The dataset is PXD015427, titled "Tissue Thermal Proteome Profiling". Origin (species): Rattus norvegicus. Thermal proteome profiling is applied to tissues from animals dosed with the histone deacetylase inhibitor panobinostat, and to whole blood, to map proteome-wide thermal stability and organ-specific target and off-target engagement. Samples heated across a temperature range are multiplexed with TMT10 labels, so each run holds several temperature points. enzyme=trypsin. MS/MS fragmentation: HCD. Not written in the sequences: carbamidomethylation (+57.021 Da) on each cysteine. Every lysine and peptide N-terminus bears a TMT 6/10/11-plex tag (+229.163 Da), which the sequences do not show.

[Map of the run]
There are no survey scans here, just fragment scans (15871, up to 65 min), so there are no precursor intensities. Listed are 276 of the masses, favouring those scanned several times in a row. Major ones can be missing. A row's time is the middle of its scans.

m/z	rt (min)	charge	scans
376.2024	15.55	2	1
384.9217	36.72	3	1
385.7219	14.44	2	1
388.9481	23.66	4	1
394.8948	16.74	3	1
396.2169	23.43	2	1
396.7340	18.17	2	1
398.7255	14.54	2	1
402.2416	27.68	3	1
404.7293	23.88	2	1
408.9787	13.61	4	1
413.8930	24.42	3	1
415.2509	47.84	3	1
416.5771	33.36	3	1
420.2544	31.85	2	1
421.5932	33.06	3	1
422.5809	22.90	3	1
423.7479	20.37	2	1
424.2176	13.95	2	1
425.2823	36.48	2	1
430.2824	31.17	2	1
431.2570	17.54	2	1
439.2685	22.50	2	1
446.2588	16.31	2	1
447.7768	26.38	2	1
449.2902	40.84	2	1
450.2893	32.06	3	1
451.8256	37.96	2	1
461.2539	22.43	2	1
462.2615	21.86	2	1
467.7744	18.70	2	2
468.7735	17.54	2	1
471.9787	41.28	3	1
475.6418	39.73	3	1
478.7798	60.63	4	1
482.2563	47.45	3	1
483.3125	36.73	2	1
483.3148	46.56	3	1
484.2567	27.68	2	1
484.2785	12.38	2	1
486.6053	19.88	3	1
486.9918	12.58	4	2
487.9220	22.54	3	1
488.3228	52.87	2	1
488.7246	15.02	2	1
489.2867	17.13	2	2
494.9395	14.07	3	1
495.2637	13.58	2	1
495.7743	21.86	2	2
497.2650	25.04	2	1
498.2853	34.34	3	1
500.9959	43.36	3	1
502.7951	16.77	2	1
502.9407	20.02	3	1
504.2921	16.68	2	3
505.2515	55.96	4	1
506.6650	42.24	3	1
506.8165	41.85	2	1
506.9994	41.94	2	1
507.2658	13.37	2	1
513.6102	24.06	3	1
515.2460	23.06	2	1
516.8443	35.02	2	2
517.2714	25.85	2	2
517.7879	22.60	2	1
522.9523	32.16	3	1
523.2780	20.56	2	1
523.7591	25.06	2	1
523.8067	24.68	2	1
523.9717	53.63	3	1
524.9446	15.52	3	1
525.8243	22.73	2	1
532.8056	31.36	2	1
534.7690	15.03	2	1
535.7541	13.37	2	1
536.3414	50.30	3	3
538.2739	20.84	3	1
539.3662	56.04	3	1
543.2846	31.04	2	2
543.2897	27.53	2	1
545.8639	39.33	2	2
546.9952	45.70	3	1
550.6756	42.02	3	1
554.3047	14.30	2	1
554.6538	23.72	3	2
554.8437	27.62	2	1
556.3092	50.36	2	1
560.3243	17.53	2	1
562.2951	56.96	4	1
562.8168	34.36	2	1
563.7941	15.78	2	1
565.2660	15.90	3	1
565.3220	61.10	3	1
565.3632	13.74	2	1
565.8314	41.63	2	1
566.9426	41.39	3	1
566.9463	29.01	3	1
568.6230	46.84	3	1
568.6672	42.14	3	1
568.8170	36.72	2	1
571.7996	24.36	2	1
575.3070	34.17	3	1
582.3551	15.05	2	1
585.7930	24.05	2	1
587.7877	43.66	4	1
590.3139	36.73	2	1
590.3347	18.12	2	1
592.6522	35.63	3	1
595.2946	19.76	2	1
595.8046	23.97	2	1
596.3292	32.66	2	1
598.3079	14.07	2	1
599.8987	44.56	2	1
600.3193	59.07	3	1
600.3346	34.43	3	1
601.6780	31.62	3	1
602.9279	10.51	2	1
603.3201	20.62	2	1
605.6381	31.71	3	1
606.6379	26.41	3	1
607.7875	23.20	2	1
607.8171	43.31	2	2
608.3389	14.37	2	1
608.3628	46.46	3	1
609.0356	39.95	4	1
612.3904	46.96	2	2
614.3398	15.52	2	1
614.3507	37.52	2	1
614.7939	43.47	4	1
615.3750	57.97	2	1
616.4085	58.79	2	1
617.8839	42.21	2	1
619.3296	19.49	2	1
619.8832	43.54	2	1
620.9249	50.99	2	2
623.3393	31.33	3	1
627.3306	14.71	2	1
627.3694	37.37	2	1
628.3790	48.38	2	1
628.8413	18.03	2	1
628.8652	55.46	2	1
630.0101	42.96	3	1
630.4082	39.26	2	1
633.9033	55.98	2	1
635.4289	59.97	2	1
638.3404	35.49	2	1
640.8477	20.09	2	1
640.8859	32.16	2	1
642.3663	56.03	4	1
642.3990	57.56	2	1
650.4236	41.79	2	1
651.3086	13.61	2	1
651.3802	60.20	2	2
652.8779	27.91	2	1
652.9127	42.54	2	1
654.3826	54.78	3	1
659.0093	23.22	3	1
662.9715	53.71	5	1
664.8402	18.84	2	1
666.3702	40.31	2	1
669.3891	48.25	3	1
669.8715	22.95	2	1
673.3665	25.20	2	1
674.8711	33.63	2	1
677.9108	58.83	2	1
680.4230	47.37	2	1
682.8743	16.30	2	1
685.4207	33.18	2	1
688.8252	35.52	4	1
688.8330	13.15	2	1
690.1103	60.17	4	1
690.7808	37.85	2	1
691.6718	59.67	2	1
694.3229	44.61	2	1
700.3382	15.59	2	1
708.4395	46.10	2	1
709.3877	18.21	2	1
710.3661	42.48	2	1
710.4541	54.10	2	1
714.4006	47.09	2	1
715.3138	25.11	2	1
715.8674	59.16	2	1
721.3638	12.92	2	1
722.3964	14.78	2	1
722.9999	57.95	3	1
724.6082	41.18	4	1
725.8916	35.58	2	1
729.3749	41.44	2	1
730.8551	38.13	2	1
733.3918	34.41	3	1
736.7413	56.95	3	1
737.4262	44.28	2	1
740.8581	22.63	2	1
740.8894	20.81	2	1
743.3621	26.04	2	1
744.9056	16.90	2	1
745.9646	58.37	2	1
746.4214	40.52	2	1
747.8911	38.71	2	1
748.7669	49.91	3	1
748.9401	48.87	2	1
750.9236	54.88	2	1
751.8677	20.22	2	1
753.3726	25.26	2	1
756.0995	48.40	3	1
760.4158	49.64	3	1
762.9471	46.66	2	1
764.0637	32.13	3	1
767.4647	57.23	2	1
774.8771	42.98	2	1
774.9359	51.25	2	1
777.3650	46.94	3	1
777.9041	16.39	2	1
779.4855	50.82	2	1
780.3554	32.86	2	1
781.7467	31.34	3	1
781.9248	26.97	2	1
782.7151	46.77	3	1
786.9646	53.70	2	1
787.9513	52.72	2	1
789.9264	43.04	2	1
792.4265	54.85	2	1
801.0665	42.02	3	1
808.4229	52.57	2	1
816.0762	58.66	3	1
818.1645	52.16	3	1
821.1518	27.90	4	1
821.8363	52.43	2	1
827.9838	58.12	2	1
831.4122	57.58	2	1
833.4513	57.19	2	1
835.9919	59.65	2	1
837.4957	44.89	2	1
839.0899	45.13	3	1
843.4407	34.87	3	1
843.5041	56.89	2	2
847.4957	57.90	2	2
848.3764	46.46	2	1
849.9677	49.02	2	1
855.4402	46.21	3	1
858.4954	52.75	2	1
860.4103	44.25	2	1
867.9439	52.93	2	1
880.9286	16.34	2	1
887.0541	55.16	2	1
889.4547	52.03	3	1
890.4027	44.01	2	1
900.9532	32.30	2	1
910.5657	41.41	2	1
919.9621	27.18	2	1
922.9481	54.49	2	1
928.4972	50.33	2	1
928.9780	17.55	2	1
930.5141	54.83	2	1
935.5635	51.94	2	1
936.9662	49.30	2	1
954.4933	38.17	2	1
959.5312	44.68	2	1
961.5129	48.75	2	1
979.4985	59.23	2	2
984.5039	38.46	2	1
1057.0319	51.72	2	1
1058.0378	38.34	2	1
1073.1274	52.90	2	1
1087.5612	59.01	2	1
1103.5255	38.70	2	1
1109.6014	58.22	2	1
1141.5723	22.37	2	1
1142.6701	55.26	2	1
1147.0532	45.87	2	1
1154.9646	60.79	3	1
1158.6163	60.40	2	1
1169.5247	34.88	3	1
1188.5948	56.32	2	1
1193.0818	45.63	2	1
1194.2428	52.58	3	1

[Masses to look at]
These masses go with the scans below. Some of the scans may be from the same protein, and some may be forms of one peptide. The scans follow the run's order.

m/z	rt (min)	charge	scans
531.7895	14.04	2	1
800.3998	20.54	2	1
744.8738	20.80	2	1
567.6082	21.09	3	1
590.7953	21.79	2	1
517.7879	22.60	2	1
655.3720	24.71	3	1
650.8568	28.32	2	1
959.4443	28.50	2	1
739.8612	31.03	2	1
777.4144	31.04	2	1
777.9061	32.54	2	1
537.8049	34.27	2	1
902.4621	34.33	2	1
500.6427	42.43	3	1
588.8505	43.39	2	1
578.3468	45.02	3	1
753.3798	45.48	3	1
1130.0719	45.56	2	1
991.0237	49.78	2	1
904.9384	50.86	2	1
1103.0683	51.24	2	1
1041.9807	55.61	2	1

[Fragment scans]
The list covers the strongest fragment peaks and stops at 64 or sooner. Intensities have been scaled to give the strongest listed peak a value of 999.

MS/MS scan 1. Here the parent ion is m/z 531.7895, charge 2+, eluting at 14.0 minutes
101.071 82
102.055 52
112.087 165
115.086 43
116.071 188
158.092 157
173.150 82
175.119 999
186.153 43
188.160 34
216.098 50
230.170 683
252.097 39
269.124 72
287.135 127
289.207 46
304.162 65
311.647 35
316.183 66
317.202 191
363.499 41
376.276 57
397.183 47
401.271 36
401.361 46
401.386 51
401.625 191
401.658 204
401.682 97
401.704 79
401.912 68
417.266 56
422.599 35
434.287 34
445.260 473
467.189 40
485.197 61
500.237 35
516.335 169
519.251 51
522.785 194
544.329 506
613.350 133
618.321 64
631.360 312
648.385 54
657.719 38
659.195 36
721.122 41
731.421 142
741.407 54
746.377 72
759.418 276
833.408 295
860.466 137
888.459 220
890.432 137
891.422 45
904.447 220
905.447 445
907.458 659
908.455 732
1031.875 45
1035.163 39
Ions assigned: 101.071 is Imm-Q; 102.055 is Imm-E; 112.087 is Imm-R-NH3; 158.092 is y1-NH3; 175.119 is y1; 216.098 is int(SQ); 230.170 is intact tag; 287.135 is y2-NH3; 289.207 is a1; 304.162 is y2; 317.202 is b1; 417.266 is a2; 445.260 is b2; 516.335 is a3; 519.251 is y4; 522.785 is precursor-H2O++; 544.329 is b3; 613.350 is b4-H2O; 618.321 is y5; 631.360 is b4; 731.421 is a5; 741.407 is b5-H2O; 746.377 is y6; 759.418 is b5; 860.466 is a6; 888.459 is b6
Top candidate: SQVSQER
Reliability: 0.99

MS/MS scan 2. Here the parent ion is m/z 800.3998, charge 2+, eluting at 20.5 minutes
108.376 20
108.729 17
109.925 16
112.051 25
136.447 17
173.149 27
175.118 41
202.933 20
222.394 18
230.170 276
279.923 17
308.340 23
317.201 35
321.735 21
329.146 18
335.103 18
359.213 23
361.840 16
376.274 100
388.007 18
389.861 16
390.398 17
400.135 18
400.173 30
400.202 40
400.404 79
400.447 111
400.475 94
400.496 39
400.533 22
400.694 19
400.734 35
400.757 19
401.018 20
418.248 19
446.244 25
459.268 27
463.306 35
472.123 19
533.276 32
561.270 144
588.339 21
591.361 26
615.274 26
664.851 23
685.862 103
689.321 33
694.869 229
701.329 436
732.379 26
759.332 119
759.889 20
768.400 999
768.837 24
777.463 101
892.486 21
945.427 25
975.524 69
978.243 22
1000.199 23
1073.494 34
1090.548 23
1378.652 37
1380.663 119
Ions assigned: 230.170 is intact tag; 317.201 is b1; 376.274 is y1; 418.248 is a2; 446.244 is b2; 463.306 is y2; 533.276 is a3; 561.270 is b3; 591.361 is y3; 759.332 is b5-CH4SO; 768.400 is precursor-CH4SO++; 777.463 is y5; 892.486 is y6; 945.427 is b7-CH4SO; 975.524 is y7-CH4SO; 1073.494 is b8-CH4SO; 1090.548 is y8-CH4SO
Top candidate: SEDM(+15.99)DSVQSK
Reliability: 0.90

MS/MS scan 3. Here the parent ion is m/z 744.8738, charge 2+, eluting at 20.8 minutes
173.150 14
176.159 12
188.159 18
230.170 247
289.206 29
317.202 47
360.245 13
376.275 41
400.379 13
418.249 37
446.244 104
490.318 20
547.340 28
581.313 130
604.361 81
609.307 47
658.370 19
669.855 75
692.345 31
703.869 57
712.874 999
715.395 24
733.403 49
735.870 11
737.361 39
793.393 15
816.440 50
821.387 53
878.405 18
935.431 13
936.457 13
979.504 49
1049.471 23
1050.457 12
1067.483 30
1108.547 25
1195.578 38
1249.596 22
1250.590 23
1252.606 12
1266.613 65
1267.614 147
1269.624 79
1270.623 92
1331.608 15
Ions assigned: 230.170 is intact tag; 289.206 is a1; 317.202 is b1; 376.275 is y1; 418.249 is a2; 446.244 is b2; 490.318 is y2; 547.340 is y3; 581.313 is a3; 604.361 is y4; 609.307 is b3; 692.345 is b4-CH4SO; 712.874 is precursor-CH4SO++; 715.395 is y5-H2O; 733.403 is y5; 735.870 is precursor-H2O++; 816.440 is y6-CH4SO; 821.387 is b5-CH4SO; 878.405 is b6-CH4SO; 935.431 is b7-CH4SO; 979.504 is y7-CH4SO; 1049.471 is b8-CH4SO; 1108.547 is y8-CH4SO
Top candidate: SEYM(+15.99)EGGNK
Reliability: 0.99

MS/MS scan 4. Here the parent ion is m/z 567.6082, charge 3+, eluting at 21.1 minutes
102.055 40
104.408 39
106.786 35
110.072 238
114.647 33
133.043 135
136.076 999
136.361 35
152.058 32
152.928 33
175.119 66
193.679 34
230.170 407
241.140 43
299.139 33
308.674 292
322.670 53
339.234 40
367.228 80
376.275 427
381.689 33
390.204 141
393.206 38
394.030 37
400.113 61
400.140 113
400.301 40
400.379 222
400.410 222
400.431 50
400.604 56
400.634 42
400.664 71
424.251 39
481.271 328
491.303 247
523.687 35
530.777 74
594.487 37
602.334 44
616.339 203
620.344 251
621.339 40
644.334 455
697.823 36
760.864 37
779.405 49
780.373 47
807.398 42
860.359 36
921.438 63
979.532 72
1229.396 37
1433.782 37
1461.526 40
Ions assigned: 102.055 is Imm-E; 110.072 is Imm-H; 133.043 is Imm-C(cam); 136.076 is Imm-Y; 230.170 is intact tag; 241.140 is b3++; 322.670 is b4++; 339.234 is a1; 367.228 is b1; 376.275 is y1; 381.689 is y4-H2O++; 424.251 is b2; 481.271 is b3; 491.303 is y2; 602.334 is y3-H2O; 616.339 is a4; 620.344 is y3; 644.334 is b4; 779.405 is a5; 780.373 is y4; 807.398 is b5; 921.438 is b6
Top candidate: HGGYYNCEDK
Reliability: 0.99

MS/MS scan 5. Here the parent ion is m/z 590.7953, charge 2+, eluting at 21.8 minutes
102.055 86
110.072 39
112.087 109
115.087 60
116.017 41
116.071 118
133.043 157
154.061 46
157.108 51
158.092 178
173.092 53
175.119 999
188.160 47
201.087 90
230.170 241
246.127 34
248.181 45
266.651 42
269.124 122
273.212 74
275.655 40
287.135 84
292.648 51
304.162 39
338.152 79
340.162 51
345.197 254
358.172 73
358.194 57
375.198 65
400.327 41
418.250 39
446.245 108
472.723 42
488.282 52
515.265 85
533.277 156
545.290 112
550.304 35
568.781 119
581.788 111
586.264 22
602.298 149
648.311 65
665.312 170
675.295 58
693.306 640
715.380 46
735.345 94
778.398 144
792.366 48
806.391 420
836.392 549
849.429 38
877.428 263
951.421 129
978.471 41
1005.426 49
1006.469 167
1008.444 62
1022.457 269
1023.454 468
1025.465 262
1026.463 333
Ions assigned: 102.055 is Imm-E; 112.087 is Imm-R-NH3; 133.043 is Imm-C(cam); 157.108 is y1-H2O; 158.092 is y1-NH3; 173.092 is int(AE-CO); 175.119 is y1; 201.087 is int(AE); 230.170 is intact tag; 287.135 is y2-NH3; 304.162 is y2; 345.197 is b1; 358.172 is y3-NH3; 375.198 is y3; 418.250 is a2; 446.245 is b2; 488.282 is y4; 515.265 is b3-H2O; 533.277 is b3; 581.788 is precursor-H2O++; 648.311 is y5; 665.312 is a4; 675.295 is b4-H2O; 693.306 is b4; 735.345 is y6; 778.398 is a5; 806.391 is b5; 836.392 is y7; 849.429 is a6; 877.428 is b6; 978.471 is a7; 1006.469 is b7
Top candidate: DTSCLAER
Reliability: 0.99

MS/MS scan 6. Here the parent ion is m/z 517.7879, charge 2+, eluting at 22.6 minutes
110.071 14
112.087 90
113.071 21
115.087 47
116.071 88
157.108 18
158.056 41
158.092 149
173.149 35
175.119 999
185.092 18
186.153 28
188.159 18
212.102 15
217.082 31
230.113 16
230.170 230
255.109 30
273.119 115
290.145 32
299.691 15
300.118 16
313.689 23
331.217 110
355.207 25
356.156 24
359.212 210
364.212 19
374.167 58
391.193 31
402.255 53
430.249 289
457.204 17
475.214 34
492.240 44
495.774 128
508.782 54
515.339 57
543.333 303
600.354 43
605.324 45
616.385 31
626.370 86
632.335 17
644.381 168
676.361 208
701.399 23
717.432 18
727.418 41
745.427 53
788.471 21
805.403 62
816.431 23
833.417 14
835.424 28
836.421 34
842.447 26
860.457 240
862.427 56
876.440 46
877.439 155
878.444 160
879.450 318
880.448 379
Ions assigned: 112.087 is Imm-R-NH3; 157.108 is y1-H2O; 158.092 is y1-NH3; 175.119 is y1; 217.082 is int(TD); 230.170 is intact tag; 273.119 is y2-NH3; 290.145 is y2; 331.217 is a1; 359.212 is b1; 374.167 is y3-NH3; 391.193 is y3; 402.255 is a2; 430.249 is b2; 475.214 is y4-NH3; 492.240 is y4; 508.782 is precursor-H2O++; 515.339 is a3; 543.333 is b3; 605.324 is y5; 616.385 is a4; 626.370 is b4-H2O; 644.381 is b4; 676.361 is y6; 717.432 is a5; 727.418 is b5-H2O; 745.427 is b5; 842.447 is b6-H2O; 860.457 is b6
Top candidate: EALTTDR
Reliability: 0.99

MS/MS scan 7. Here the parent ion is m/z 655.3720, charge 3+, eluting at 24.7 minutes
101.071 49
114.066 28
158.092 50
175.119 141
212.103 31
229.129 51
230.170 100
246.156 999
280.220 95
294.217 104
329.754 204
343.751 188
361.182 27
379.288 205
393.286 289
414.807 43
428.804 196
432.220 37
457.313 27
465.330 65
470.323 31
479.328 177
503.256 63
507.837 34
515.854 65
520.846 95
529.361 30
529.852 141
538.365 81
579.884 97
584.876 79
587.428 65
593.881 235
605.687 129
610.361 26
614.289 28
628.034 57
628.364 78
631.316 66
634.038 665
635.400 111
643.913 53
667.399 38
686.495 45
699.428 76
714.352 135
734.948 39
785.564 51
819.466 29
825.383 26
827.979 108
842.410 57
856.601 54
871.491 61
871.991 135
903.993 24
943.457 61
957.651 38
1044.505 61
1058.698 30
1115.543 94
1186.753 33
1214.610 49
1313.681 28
Ions assigned: 101.071 is Imm-Q; 158.092 is y1-NH3; 175.119 is y1; 229.129 is y2-NH3; 230.170 is intact tag; 246.156 is y2; 294.217 is b1++; 343.751 is b2++; 361.182 is y3; 393.286 is b3++; 428.804 is b4++; 432.220 is y4; 470.323 is b5-H2O++; 479.328 is b5++; 503.256 is y5; 520.846 is b6-H2O++; 529.852 is b6++; 584.876 is b7-H2O++; 587.428 is b1; 593.881 is b7++; 614.289 is y6-NH3; 631.316 is y6; 634.038 is precursor-CH4SO+++; 667.399 is b8++; 686.495 is b2; 714.352 is y7-CH4SO; 785.564 is b3; 842.410 is y8-CH4SO; 856.601 is b4; 943.457 is y9-CH4SO; 957.651 is b5; 1044.505 is y10-CH4SO; 1058.698 is b6; 1115.543 is y11-CH4SO; 1186.753 is b7; 1214.610 is y12-CH4SO; 1313.681 is y13-CH4SO
Top candidate: KVVATTQM(+15.99)QAADAR
Reliability: 0.99

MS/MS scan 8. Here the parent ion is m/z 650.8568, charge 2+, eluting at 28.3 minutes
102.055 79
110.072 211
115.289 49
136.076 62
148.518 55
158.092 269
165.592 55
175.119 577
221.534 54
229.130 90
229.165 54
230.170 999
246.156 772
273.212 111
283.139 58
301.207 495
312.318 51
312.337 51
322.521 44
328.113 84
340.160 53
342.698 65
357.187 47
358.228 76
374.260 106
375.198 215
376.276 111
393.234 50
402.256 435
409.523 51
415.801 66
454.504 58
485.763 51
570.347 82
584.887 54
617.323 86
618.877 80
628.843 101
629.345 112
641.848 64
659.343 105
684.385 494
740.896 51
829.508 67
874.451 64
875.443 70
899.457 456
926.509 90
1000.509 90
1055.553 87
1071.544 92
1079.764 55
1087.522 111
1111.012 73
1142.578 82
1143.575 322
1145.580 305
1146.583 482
Ions assigned: 102.055 is Imm-E; 158.092 is y1-NH3; 175.119 is y1; 229.130 is y2-NH3; 230.170 is intact tag; 246.156 is y2; 273.212 is a1; 283.139 is int(PAN); 301.207 is b1; 357.187 is y3-H2O; 374.260 is a2; 375.198 is y3; 402.256 is b2; 570.347 is b4; 617.323 is y5; 641.848 is precursor-H2O++; 684.385 is b5; 899.457 is y8; 926.509 is b7; 1000.509 is y9; 1055.553 is b8
Top candidate: ATPANLEEAR
Reliability: 0.99

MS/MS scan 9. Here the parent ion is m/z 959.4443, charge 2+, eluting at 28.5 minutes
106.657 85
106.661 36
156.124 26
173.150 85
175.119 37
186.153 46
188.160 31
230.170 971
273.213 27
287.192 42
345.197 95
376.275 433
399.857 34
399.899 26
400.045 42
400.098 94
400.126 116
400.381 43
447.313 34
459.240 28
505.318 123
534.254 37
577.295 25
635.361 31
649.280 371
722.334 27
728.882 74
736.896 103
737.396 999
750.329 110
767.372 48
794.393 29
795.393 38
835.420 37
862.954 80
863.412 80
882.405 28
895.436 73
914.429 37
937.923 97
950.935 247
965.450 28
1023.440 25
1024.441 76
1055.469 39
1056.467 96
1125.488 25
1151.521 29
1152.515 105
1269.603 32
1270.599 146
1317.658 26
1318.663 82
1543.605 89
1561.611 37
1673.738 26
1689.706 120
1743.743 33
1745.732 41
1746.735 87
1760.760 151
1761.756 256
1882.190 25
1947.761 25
Ions assigned: 230.170 is intact tag; 287.192 is b1; 376.275 is y1; 505.318 is y2; 534.254 is b3; 649.280 is b4; 722.334 is a5; 750.329 is b5; 794.393 is y4; 835.420 is a6; 863.412 is b6; 895.436 is y5; 950.935 is precursor-NH3++; 1023.440 is b7; 1055.469 is y6; 1151.521 is y7-NH3; 1269.603 is y8
Top candidate: GSCDTLCTCEEK
Reliability: 0.99

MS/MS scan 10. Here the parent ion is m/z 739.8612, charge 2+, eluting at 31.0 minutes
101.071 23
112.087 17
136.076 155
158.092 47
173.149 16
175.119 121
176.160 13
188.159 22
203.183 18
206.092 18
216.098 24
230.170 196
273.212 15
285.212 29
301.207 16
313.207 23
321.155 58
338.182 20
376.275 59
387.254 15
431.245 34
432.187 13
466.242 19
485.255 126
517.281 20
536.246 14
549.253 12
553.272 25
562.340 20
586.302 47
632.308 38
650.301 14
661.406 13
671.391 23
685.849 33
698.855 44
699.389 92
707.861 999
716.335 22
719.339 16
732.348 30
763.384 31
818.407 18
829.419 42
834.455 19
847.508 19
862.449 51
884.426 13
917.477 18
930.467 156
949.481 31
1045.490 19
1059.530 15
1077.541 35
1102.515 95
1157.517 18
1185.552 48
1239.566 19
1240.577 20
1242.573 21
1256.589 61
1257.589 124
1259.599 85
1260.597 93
Ions assigned: 101.071 is Imm-Q; 112.087 is Imm-R-NH3; 136.076 is Imm-Y; 158.092 is y1-NH3; 175.119 is y1; 230.170 is intact tag; 321.155 is y2-NH3; 338.182 is y2; 466.242 is y3; 485.255 is b3-CH4SO; 536.246 is y4-NH3; 549.253 is b3; 553.272 is y4; 586.302 is b4-CH4SO; 650.301 is b4; 699.389 is b5-CH4SO; 707.861 is precursor-CH4SO++; 716.335 is y5; 763.384 is b5; 829.419 is y6; 862.449 is b6-CH4SO; 930.467 is y7; 949.481 is b7-CH4SO; 1045.490 is y8; 1077.541 is b8-CH4SO; 1102.515 is y9
Top candidate: M(+15.99)GDTLYSQYR
Reliability: 0.99

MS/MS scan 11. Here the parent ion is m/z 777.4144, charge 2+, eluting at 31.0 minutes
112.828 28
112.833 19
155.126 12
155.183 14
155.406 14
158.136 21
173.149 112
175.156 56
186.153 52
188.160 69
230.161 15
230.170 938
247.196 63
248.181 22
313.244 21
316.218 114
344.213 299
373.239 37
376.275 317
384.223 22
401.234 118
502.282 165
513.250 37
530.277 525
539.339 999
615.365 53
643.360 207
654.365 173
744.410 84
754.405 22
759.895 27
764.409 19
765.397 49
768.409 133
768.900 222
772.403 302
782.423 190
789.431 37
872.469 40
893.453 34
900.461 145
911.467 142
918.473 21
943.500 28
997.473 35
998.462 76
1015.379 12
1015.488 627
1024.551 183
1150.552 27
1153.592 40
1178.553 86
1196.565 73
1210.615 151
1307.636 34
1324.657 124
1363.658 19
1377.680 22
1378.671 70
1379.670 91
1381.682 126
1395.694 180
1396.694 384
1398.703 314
Ions assigned: 230.170 is intact tag; 316.218 is a1; 344.213 is b1; 373.239 is a2; 376.275 is y1; 401.234 is b2; 502.282 is a3; 513.250 is b3-NH3; 530.277 is b3; 539.339 is y2; 615.365 is a4; 643.360 is b4; 654.365 is y3; 744.410 is a5; 764.409 is y4-H2O; 765.397 is y4-NH3; 768.409 is precursor-H2O++; 768.900 is precursor-NH3++; 772.403 is b5; 782.423 is y4; 872.469 is a6; 893.453 is y5-H2O; 900.461 is b6; 911.467 is y5; 997.473 is b7-H2O; 998.462 is b7-NH3; 1015.488 is b7; 1024.551 is y6; 1150.552 is a8; 1153.592 is y7; 1178.553 is b8; 1210.615 is y8
Top candidate: NGELEQDYK
Reliability: 0.99

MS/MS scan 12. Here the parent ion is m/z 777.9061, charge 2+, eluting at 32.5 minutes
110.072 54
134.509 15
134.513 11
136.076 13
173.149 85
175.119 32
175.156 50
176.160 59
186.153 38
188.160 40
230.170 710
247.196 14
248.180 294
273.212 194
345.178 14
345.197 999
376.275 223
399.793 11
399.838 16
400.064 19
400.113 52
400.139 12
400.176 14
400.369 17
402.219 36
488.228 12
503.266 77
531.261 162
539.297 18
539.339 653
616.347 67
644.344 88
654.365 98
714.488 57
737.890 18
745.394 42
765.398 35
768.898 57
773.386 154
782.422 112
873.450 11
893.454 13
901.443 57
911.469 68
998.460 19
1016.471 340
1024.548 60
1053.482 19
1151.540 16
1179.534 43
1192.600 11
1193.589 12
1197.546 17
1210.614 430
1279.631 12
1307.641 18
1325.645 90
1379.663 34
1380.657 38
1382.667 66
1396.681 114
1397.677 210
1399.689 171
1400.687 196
Against scan 11, this peptide measures about 0.98 Da heavier. The peaks in common include scan 11's y1, y2, y3, y4, y5, y6 and y8. Shifted by that mass: that scan's b1 to 345.197, b2 to 402.219, b3 to 531.261, b4 to 644.344, b5 to 773.386.
Ions assigned: 136.076 is Imm-Y; 230.170 is intact tag; 345.197 is b1; 376.275 is y1; 402.219 is b2; 503.266 is a3; 531.261 is b3; 539.339 is y2; 616.347 is a4; 644.344 is b4; 654.365 is y3; 745.394 is a5; 765.398 is y4-NH3; 768.898 is precursor-H2O++; 773.386 is b5; 782.422 is y4; 873.450 is a6; 893.454 is y5-H2O; 901.443 is b6; 911.469 is y5; 998.460 is b7-H2O; 1016.471 is b7; 1024.548 is y6; 1151.540 is a8; 1179.534 is b8; 1192.600 is y8-H2O; 1193.589 is y8-NH3; 1210.614 is y8
Top candidate: N(+0.98)GELEQDYK
Reliability: 0.99

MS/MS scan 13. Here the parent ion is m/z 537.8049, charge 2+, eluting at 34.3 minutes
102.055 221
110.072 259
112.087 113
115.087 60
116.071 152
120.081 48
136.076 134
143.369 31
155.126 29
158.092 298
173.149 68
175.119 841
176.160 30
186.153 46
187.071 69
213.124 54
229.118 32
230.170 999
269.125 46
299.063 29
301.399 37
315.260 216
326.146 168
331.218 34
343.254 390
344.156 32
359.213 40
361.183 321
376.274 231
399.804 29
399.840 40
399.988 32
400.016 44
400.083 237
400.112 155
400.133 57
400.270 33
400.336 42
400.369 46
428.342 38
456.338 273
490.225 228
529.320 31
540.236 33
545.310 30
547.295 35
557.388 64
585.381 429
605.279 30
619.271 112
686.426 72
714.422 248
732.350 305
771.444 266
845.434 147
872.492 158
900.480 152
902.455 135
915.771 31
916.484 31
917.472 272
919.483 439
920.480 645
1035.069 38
Ions assigned: 102.055 is Imm-E; 112.087 is Imm-R-NH3; 158.092 is y1-NH3; 175.119 is y1; 187.071 is int(EG); 230.170 is intact tag; 315.260 is a1; 343.254 is b1; 344.156 is y3-NH3; 361.183 is y3; 428.342 is a2; 456.338 is b2; 490.225 is y4; 557.388 is a3; 585.381 is b3; 619.271 is y5; 686.426 is a4; 714.422 is b4; 732.350 is y6; 771.444 is b5; 872.492 is a6; 900.480 is b6
Top candidate: LLEEGER
Reliability: 0.99

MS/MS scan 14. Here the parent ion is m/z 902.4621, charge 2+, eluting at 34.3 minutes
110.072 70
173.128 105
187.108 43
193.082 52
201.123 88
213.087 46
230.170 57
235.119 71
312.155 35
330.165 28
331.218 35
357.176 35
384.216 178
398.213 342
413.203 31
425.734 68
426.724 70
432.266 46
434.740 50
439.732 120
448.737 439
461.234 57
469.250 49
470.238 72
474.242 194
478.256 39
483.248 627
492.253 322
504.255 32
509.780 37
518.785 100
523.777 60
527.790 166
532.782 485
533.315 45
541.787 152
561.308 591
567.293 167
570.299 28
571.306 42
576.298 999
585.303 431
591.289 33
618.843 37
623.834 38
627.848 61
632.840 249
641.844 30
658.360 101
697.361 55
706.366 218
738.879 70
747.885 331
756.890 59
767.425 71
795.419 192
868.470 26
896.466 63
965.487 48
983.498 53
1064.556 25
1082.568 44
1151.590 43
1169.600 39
Ions assigned: 110.072 is Imm-H; 173.128 is int(SI-CO); 187.108 is int(SV); 193.082 is y2; 201.123 is int(SI); 230.170 is intact tag; 235.119 is int(PH); 312.155 is int(SIE-H2O); 330.165 is int(SIE); 331.218 is b1; 432.266 is b2; 483.248 is b7-H2O++; 492.253 is b7++; 532.782 is b8-H2O++; 533.315 is a3; 541.787 is b8++; 561.308 is b3; 576.298 is b9-H2O++; 585.303 is b9++; 632.840 is b10-H2O++; 641.844 is b10++; 658.360 is b4; 697.361 is b11-H2O++; 706.366 is b11++; 747.885 is b12-H2O++; 756.890 is b12++; 767.425 is a5; 795.419 is b5; 868.470 is a6; 896.466 is b6; 965.487 is b7-H2O; 983.498 is b7; 1064.556 is b8-H2O; 1082.568 is b8; 1151.590 is b9-H2O; 1169.600 is b9
Top candidate: TTEPHTSVSIETVSS
Reliability: 0.99

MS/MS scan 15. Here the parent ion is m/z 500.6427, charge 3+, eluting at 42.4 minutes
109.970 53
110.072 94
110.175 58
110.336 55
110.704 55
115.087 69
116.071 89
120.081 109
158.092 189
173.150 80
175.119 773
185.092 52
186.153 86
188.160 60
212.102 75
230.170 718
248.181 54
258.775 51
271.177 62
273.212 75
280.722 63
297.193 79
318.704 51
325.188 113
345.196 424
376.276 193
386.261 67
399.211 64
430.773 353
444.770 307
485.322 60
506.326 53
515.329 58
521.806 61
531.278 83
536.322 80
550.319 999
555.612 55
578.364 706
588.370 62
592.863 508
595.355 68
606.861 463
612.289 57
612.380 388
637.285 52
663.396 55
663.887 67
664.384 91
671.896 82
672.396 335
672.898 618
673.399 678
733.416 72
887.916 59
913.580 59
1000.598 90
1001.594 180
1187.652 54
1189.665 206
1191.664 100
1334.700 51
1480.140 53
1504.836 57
Ions assigned: 158.092 is y1-NH3; 175.119 is y1; 212.102 is int(PGG); 230.170 is intact tag; 271.177 is y2-NH3; 325.188 is int(PGGI); 345.196 is b1; 444.770 is b3++; 485.322 is y7++; 515.329 is y5; 521.806 is b5++; 531.278 is b2; 550.319 is b6++; 578.364 is y8++; 595.355 is y6-NH3; 606.861 is b7++; 612.380 is y6; 663.396 is b8++
Top candidate: DWKPGGIIR
Reliability: 0.99

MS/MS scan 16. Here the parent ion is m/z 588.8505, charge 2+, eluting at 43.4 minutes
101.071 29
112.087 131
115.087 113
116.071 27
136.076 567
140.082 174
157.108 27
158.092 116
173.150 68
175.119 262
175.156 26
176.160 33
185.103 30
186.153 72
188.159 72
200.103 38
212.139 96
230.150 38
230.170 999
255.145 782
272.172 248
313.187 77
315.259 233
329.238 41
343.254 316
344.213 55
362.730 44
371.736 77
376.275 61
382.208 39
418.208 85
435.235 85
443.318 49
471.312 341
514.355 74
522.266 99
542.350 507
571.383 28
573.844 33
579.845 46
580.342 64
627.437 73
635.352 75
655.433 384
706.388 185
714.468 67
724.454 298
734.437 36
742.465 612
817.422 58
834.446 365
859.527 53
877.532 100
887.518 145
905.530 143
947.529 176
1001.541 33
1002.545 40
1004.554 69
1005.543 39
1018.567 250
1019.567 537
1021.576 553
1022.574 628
Ions assigned: 101.071 is Imm-Q; 112.087 is Imm-R-NH3; 136.076 is Imm-Y; 157.108 is y1-H2O; 158.092 is y1-NH3; 175.119 is y1; 200.103 is int(QA); 230.170 is intact tag; 255.145 is y2-NH3; 272.172 is y2; 313.187 is int(QAL); 315.259 is a1; 343.254 is b1; 418.208 is y3-NH3; 435.235 is y3; 443.318 is a2; 471.312 is b2; 514.355 is a3; 522.266 is y4; 542.350 is b3; 579.845 is precursor-H2O++; 580.342 is precursor-NH3++; 627.437 is a4; 635.352 is y5; 655.433 is b4; 706.388 is y6; 714.468 is a5; 724.454 is b5-H2O; 742.465 is b5; 817.422 is y7-NH3; 834.446 is y7; 877.532 is a6; 887.518 is b6-H2O; 905.530 is b6
Top candidate: LQALSYPR
Reliability: 0.99

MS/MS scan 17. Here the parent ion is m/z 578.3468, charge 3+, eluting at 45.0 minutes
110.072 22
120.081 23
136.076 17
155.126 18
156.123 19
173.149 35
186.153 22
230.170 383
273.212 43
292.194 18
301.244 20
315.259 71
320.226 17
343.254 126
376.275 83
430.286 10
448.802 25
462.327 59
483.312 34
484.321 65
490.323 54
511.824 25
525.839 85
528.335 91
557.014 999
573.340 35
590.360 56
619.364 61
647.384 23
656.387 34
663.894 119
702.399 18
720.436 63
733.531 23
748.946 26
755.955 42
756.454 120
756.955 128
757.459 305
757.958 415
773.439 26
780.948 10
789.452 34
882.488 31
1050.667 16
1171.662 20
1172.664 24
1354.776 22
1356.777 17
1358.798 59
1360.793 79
Ions assigned: 120.081 is Imm-F; 136.076 is Imm-Y; 230.170 is intact tag; 315.259 is a1; 343.254 is b1; 376.275 is y1; 448.802 is y3++; 462.327 is a2; 484.321 is y4++; 490.323 is b2; 557.014 is precursor-CH4SO+++; 619.364 is b3; 702.399 is b4-CH4SO; 733.531 is y2; 773.439 is b5-CH4SO; 1050.667 is y5-CH4SO
Top candidate: LFEM(+15.99)AYKK
Reliability: 0.90

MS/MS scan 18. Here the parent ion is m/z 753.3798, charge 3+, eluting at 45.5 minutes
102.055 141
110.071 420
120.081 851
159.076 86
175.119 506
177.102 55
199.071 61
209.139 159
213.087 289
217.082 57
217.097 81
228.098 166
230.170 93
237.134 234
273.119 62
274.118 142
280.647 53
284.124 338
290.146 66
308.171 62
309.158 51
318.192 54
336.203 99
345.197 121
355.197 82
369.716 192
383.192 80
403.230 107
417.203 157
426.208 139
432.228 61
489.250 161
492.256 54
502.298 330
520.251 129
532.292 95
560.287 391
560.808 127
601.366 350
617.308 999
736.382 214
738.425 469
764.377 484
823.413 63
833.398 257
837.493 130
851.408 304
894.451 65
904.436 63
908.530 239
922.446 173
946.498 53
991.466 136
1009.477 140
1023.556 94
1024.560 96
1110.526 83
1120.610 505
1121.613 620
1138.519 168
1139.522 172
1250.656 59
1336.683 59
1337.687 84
Ions assigned: 102.055 is Imm-E; 110.071 is Imm-H; 120.081 is Imm-F; 159.076 is int(SA); 175.119 is y1; 199.071 is int(SE-H2O); 209.139 is int(VH-CO); 213.087 is int(PD); 217.082 is int(SE); 230.170 is intact tag; 237.134 is int(VH); 273.119 is y2-NH3; 284.124 is int(PDA); 290.146 is y2; 308.171 is int(AVH); 336.203 is int(VHV); 345.197 is b1; 369.716 is y6++; 383.192 is int(PDAV); 403.230 is y3; 432.228 is b2; 489.250 is b3; 502.298 is y4; 520.251 is int(PDAVH); 532.292 is a4; 560.287 is b4; 560.808 is y10++; 601.366 is y5; 617.308 is b5; 736.382 is a6; 738.425 is y6; 764.377 is b6; 823.413 is a7; 833.398 is b7-H2O; 837.493 is y7; 851.408 is b7; 894.451 is a8; 904.436 is b8-H2O; 908.530 is y8; 922.446 is b8; 991.466 is b9-H2O; 1009.477 is b9; 1023.556 is y9; 1024.560 is y9 isotope; 1110.526 is a10; 1120.610 is y10; 1121.613 is y10 isotope; 1138.519 is b10; 1139.522 is b10 isotope; 1336.683 is y12; 1337.687 is y12 isotope
Top candidate: DSGAGFSASEPDAVHVVLDR
Reliability: 0.99

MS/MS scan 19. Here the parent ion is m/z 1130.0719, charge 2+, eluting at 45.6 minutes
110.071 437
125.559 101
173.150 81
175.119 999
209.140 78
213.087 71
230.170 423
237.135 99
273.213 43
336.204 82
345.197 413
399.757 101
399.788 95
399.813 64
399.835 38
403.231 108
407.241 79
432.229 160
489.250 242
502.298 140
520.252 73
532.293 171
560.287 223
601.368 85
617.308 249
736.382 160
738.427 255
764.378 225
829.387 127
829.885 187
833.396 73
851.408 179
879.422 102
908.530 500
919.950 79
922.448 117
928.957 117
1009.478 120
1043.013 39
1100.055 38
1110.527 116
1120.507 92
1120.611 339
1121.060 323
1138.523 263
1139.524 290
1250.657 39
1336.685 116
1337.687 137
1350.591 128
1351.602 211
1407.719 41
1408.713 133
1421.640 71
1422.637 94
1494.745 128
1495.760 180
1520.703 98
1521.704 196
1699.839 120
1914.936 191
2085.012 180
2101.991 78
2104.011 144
Ions assigned: 110.071 is Imm-H; 175.119 is y1; 209.140 is int(VH-CO); 213.087 is int(PD); 230.170 is intact tag; 237.135 is int(VH); 336.204 is int(VHV); 345.197 is b1; 403.231 is y3; 407.241 is int(AVHV); 432.229 is b2; 489.250 is b3; 502.298 is y4; 520.252 is int(PDAVH); 532.293 is a4; 560.287 is b4; 601.368 is y5; 617.308 is b5; 736.382 is a6; 738.427 is y6; 764.378 is b6; 829.387 is b15++; 829.885 is b15++ isotope; 833.396 is b7-H2O; 851.408 is b7; 908.530 is y8; 922.448 is b8; 1009.478 is b9; 1110.527 is a10; 1120.507 is b10-H2O; 1120.611 is y10; 1121.060 is precursor-NH3++; 1138.523 is b10; 1139.524 is b10 isotope; 1336.685 is y12; 1337.687 is y12 isotope; 1350.591 is b12; 1351.602 is b12 isotope; 1407.719 is y13; 1408.713 is y13 isotope; 1421.640 is b13; 1422.637 is b13 isotope; 1494.745 is y14; 1495.760 is y14 isotope; 1520.703 is b14; 1521.704 is b14 isotope
Top candidate: DSGAGFSASEPDAVHVVLDR at M+1
Reliability: 0.99

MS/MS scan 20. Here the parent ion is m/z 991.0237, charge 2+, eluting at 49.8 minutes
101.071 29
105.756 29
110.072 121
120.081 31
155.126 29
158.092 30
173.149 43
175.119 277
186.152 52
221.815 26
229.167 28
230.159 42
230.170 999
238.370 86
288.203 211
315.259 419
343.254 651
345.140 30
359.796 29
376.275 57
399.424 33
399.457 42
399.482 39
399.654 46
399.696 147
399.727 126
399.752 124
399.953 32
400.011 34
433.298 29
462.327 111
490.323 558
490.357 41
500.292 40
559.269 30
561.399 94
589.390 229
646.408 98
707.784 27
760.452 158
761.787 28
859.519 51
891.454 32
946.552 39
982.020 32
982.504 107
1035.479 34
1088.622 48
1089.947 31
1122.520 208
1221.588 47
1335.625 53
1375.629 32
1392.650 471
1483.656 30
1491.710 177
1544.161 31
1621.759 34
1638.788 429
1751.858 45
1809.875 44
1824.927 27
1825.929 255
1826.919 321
Ions assigned: 101.071 is Imm-Q; 120.081 is Imm-F; 158.092 is y1-NH3; 175.119 is y1; 230.170 is intact tag; 288.203 is y2; 315.259 is a1; 343.254 is b1; 345.140 is int(SQE); 462.327 is a2; 490.323 is b2; 561.399 is a3; 589.390 is b3; 646.408 is b4; 760.452 is b5; 859.519 is b6; 946.552 is b7; 982.020 is precursor-H2O++; 982.504 is precursor-NH3++; 1035.479 is y9; 1088.622 is b9; 1122.520 is y10; 1221.588 is y11; 1335.625 is y12; 1375.629 is y13-NH3; 1392.650 is y13; 1491.710 is y14; 1621.759 is y15-NH3; 1638.788 is y15
Top candidate: IFVGNVSAACTSQELR
Reliability: 0.99

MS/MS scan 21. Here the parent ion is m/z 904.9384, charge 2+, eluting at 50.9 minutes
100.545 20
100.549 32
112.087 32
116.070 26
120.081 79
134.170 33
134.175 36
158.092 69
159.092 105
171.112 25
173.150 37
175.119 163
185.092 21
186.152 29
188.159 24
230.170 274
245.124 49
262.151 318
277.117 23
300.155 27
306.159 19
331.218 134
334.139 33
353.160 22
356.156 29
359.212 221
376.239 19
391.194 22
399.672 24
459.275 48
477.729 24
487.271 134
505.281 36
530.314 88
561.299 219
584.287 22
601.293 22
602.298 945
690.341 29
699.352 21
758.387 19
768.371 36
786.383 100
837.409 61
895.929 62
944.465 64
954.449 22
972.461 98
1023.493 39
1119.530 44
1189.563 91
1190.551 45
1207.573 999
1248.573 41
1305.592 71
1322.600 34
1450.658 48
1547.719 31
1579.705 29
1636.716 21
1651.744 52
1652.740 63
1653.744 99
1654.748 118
Ions assigned: 112.087 is Imm-R-NH3; 120.081 is Imm-F; 158.092 is y1-NH3; 159.092 is Imm-W; 171.112 is int(GL); 175.119 is y1; 185.092 is int(PS); 230.170 is intact tag; 245.124 is y2-NH3; 262.151 is y2; 277.117 is int(FE); 300.155 is int(EGL); 331.218 is a1; 334.139 is int(FEG); 359.212 is b1; 391.194 is y3; 459.275 is a2; 487.271 is b2; 561.299 is y5; 584.287 is b3-H2O; 602.298 is b3; 690.341 is y6; 699.352 is b4; 758.387 is a5; 768.371 is b5-H2O; 786.383 is b5; 837.409 is y7; 895.929 is precursor-H2O++; 944.465 is a6; 954.449 is b6-H2O; 972.461 is b6; 1023.493 is y8; 1119.530 is b7; 1189.563 is y10-H2O; 1190.551 is y10-NH3; 1207.573 is y10; 1248.573 is b8; 1305.592 is b9; 1322.600 is y11; 1450.658 is y12; 1547.719 is b11
Top candidate: EQDPSWFEGLESR
Reliability: 0.99

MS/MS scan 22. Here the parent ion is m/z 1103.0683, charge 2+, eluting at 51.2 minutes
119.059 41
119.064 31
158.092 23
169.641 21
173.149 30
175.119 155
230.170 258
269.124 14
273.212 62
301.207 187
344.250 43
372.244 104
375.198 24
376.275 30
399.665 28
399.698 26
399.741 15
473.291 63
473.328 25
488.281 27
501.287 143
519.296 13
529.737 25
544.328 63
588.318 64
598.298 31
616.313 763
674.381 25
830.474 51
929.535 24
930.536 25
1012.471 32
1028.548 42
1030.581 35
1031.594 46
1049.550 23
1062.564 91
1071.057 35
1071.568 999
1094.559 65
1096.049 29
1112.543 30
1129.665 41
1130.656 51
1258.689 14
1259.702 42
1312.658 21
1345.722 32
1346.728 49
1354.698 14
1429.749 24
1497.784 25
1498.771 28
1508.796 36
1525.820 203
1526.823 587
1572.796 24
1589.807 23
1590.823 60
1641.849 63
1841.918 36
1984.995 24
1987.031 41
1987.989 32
Ions assigned: 158.092 is y1-NH3; 175.119 is y1; 230.170 is intact tag; 273.212 is a1; 301.207 is b1; 344.250 is a2; 372.244 is b2; 375.198 is y3; 473.291 is a3; 488.281 is y4; 501.287 is b3; 588.318 is a4; 598.298 is b4-H2O; 616.313 is b4; 674.381 is y6; 830.474 is y8; 929.535 is y9; 930.536 is y9 isotope; 1012.471 is b8-CH4SO; 1030.581 is y10; 1094.559 is precursor-NH3++; 1129.665 is y11; 1258.689 is y12; 1345.722 is y13; 1346.728 is y13 isotope; 1525.820 is y15-CH4SO; 1572.796 is y15-NH3; 1589.807 is y15
Top candidate: AAEDPM(+15.99)SEVTVGVSVLAER
Reliability: 0.99

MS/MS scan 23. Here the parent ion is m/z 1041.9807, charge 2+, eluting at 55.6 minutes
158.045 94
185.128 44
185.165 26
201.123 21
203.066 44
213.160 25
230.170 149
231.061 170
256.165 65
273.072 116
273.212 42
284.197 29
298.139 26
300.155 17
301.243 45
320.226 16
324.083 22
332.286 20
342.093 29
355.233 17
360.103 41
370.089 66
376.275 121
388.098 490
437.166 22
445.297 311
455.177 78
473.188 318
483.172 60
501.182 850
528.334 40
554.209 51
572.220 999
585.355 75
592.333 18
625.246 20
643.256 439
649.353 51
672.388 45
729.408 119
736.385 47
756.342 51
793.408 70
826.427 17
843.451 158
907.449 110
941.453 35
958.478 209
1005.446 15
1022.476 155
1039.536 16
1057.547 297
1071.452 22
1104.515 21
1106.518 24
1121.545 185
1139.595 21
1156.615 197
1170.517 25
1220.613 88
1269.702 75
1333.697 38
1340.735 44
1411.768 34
Ions assigned: none
Top candidate: no peptide assigned

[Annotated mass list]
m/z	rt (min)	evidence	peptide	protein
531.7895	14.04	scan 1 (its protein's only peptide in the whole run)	SQVSQER	Cdr2l (rests on one peptide)
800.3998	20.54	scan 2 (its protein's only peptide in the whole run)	SEDM(+15.99)DSVQSK	Atf7ip (rests on one peptide)
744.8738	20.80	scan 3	SEYM(+15.99)EGGNK	Anpep
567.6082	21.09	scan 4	HGGYYNCEDK	Fuca1
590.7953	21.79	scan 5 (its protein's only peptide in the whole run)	DTSCLAER	Cnpy3 (rests on one peptide)
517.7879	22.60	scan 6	EALTTDR	Prkcd
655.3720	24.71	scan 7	KVVATTQM(+15.99)QAADAR	Anpep
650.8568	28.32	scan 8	ATPANLEEAR	Itih3
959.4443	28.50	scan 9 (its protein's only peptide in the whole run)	GSCDTLCTCEEK	Slitrk6 (rests on one peptide)
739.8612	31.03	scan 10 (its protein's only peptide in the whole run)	M(+15.99)GDTLYSQYR	Emb (rests on one peptide)
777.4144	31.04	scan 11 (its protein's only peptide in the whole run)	NGELEQDYK	Ig gamma-2C chain C region (P20762) (rests on one peptide)
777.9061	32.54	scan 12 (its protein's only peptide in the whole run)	N(+0.98)GELEQDYK	Ig gamma-2C chain C region (P20762) (rests on one peptide)
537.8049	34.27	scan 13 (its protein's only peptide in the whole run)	LLEEGER	Gcc1 (rests on one peptide)
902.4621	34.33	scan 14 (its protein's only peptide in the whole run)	TTEPHTSVSIETVSS	Gabpb2 (rests on one peptide)
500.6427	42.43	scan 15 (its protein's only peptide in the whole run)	DWKPGGIIR	Dhx58 (rests on one peptide)
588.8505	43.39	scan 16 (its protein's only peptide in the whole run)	LQALSYPR	Btnl10 (rests on one peptide)
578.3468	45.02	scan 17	LFEM(+15.99)AYKK	Hspa9
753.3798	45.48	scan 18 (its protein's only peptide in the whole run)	DSGAGFSASEPDAVHVVLDR	Gatd1 (rests on one peptide)
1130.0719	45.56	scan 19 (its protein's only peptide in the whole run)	DSGAGFSASEPDAVHVVLDR at M+1	Gatd1 (rests on one peptide)
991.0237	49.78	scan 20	IFVGNVSAACTSQELR	Rbm14
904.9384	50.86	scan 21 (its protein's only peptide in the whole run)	EQDPSWFEGLESR	Dffb (rests on one peptide)
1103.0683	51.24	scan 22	AAEDPM(+15.99)SEVTVGVSVLAER	Prkcd
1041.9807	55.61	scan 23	unlabelled	-

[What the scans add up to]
- Scans 3 and 7: 2 peptides of Aminopeptidase N (Anpep, P15684). These scans cover residues 196-218 of its 965 residues.
- Scans 6 and 22: 2 peptides of Protein kinase C delta type (Prkcd, P09215). These scans cover residues 34-40 and 76-94 of its 673 residues.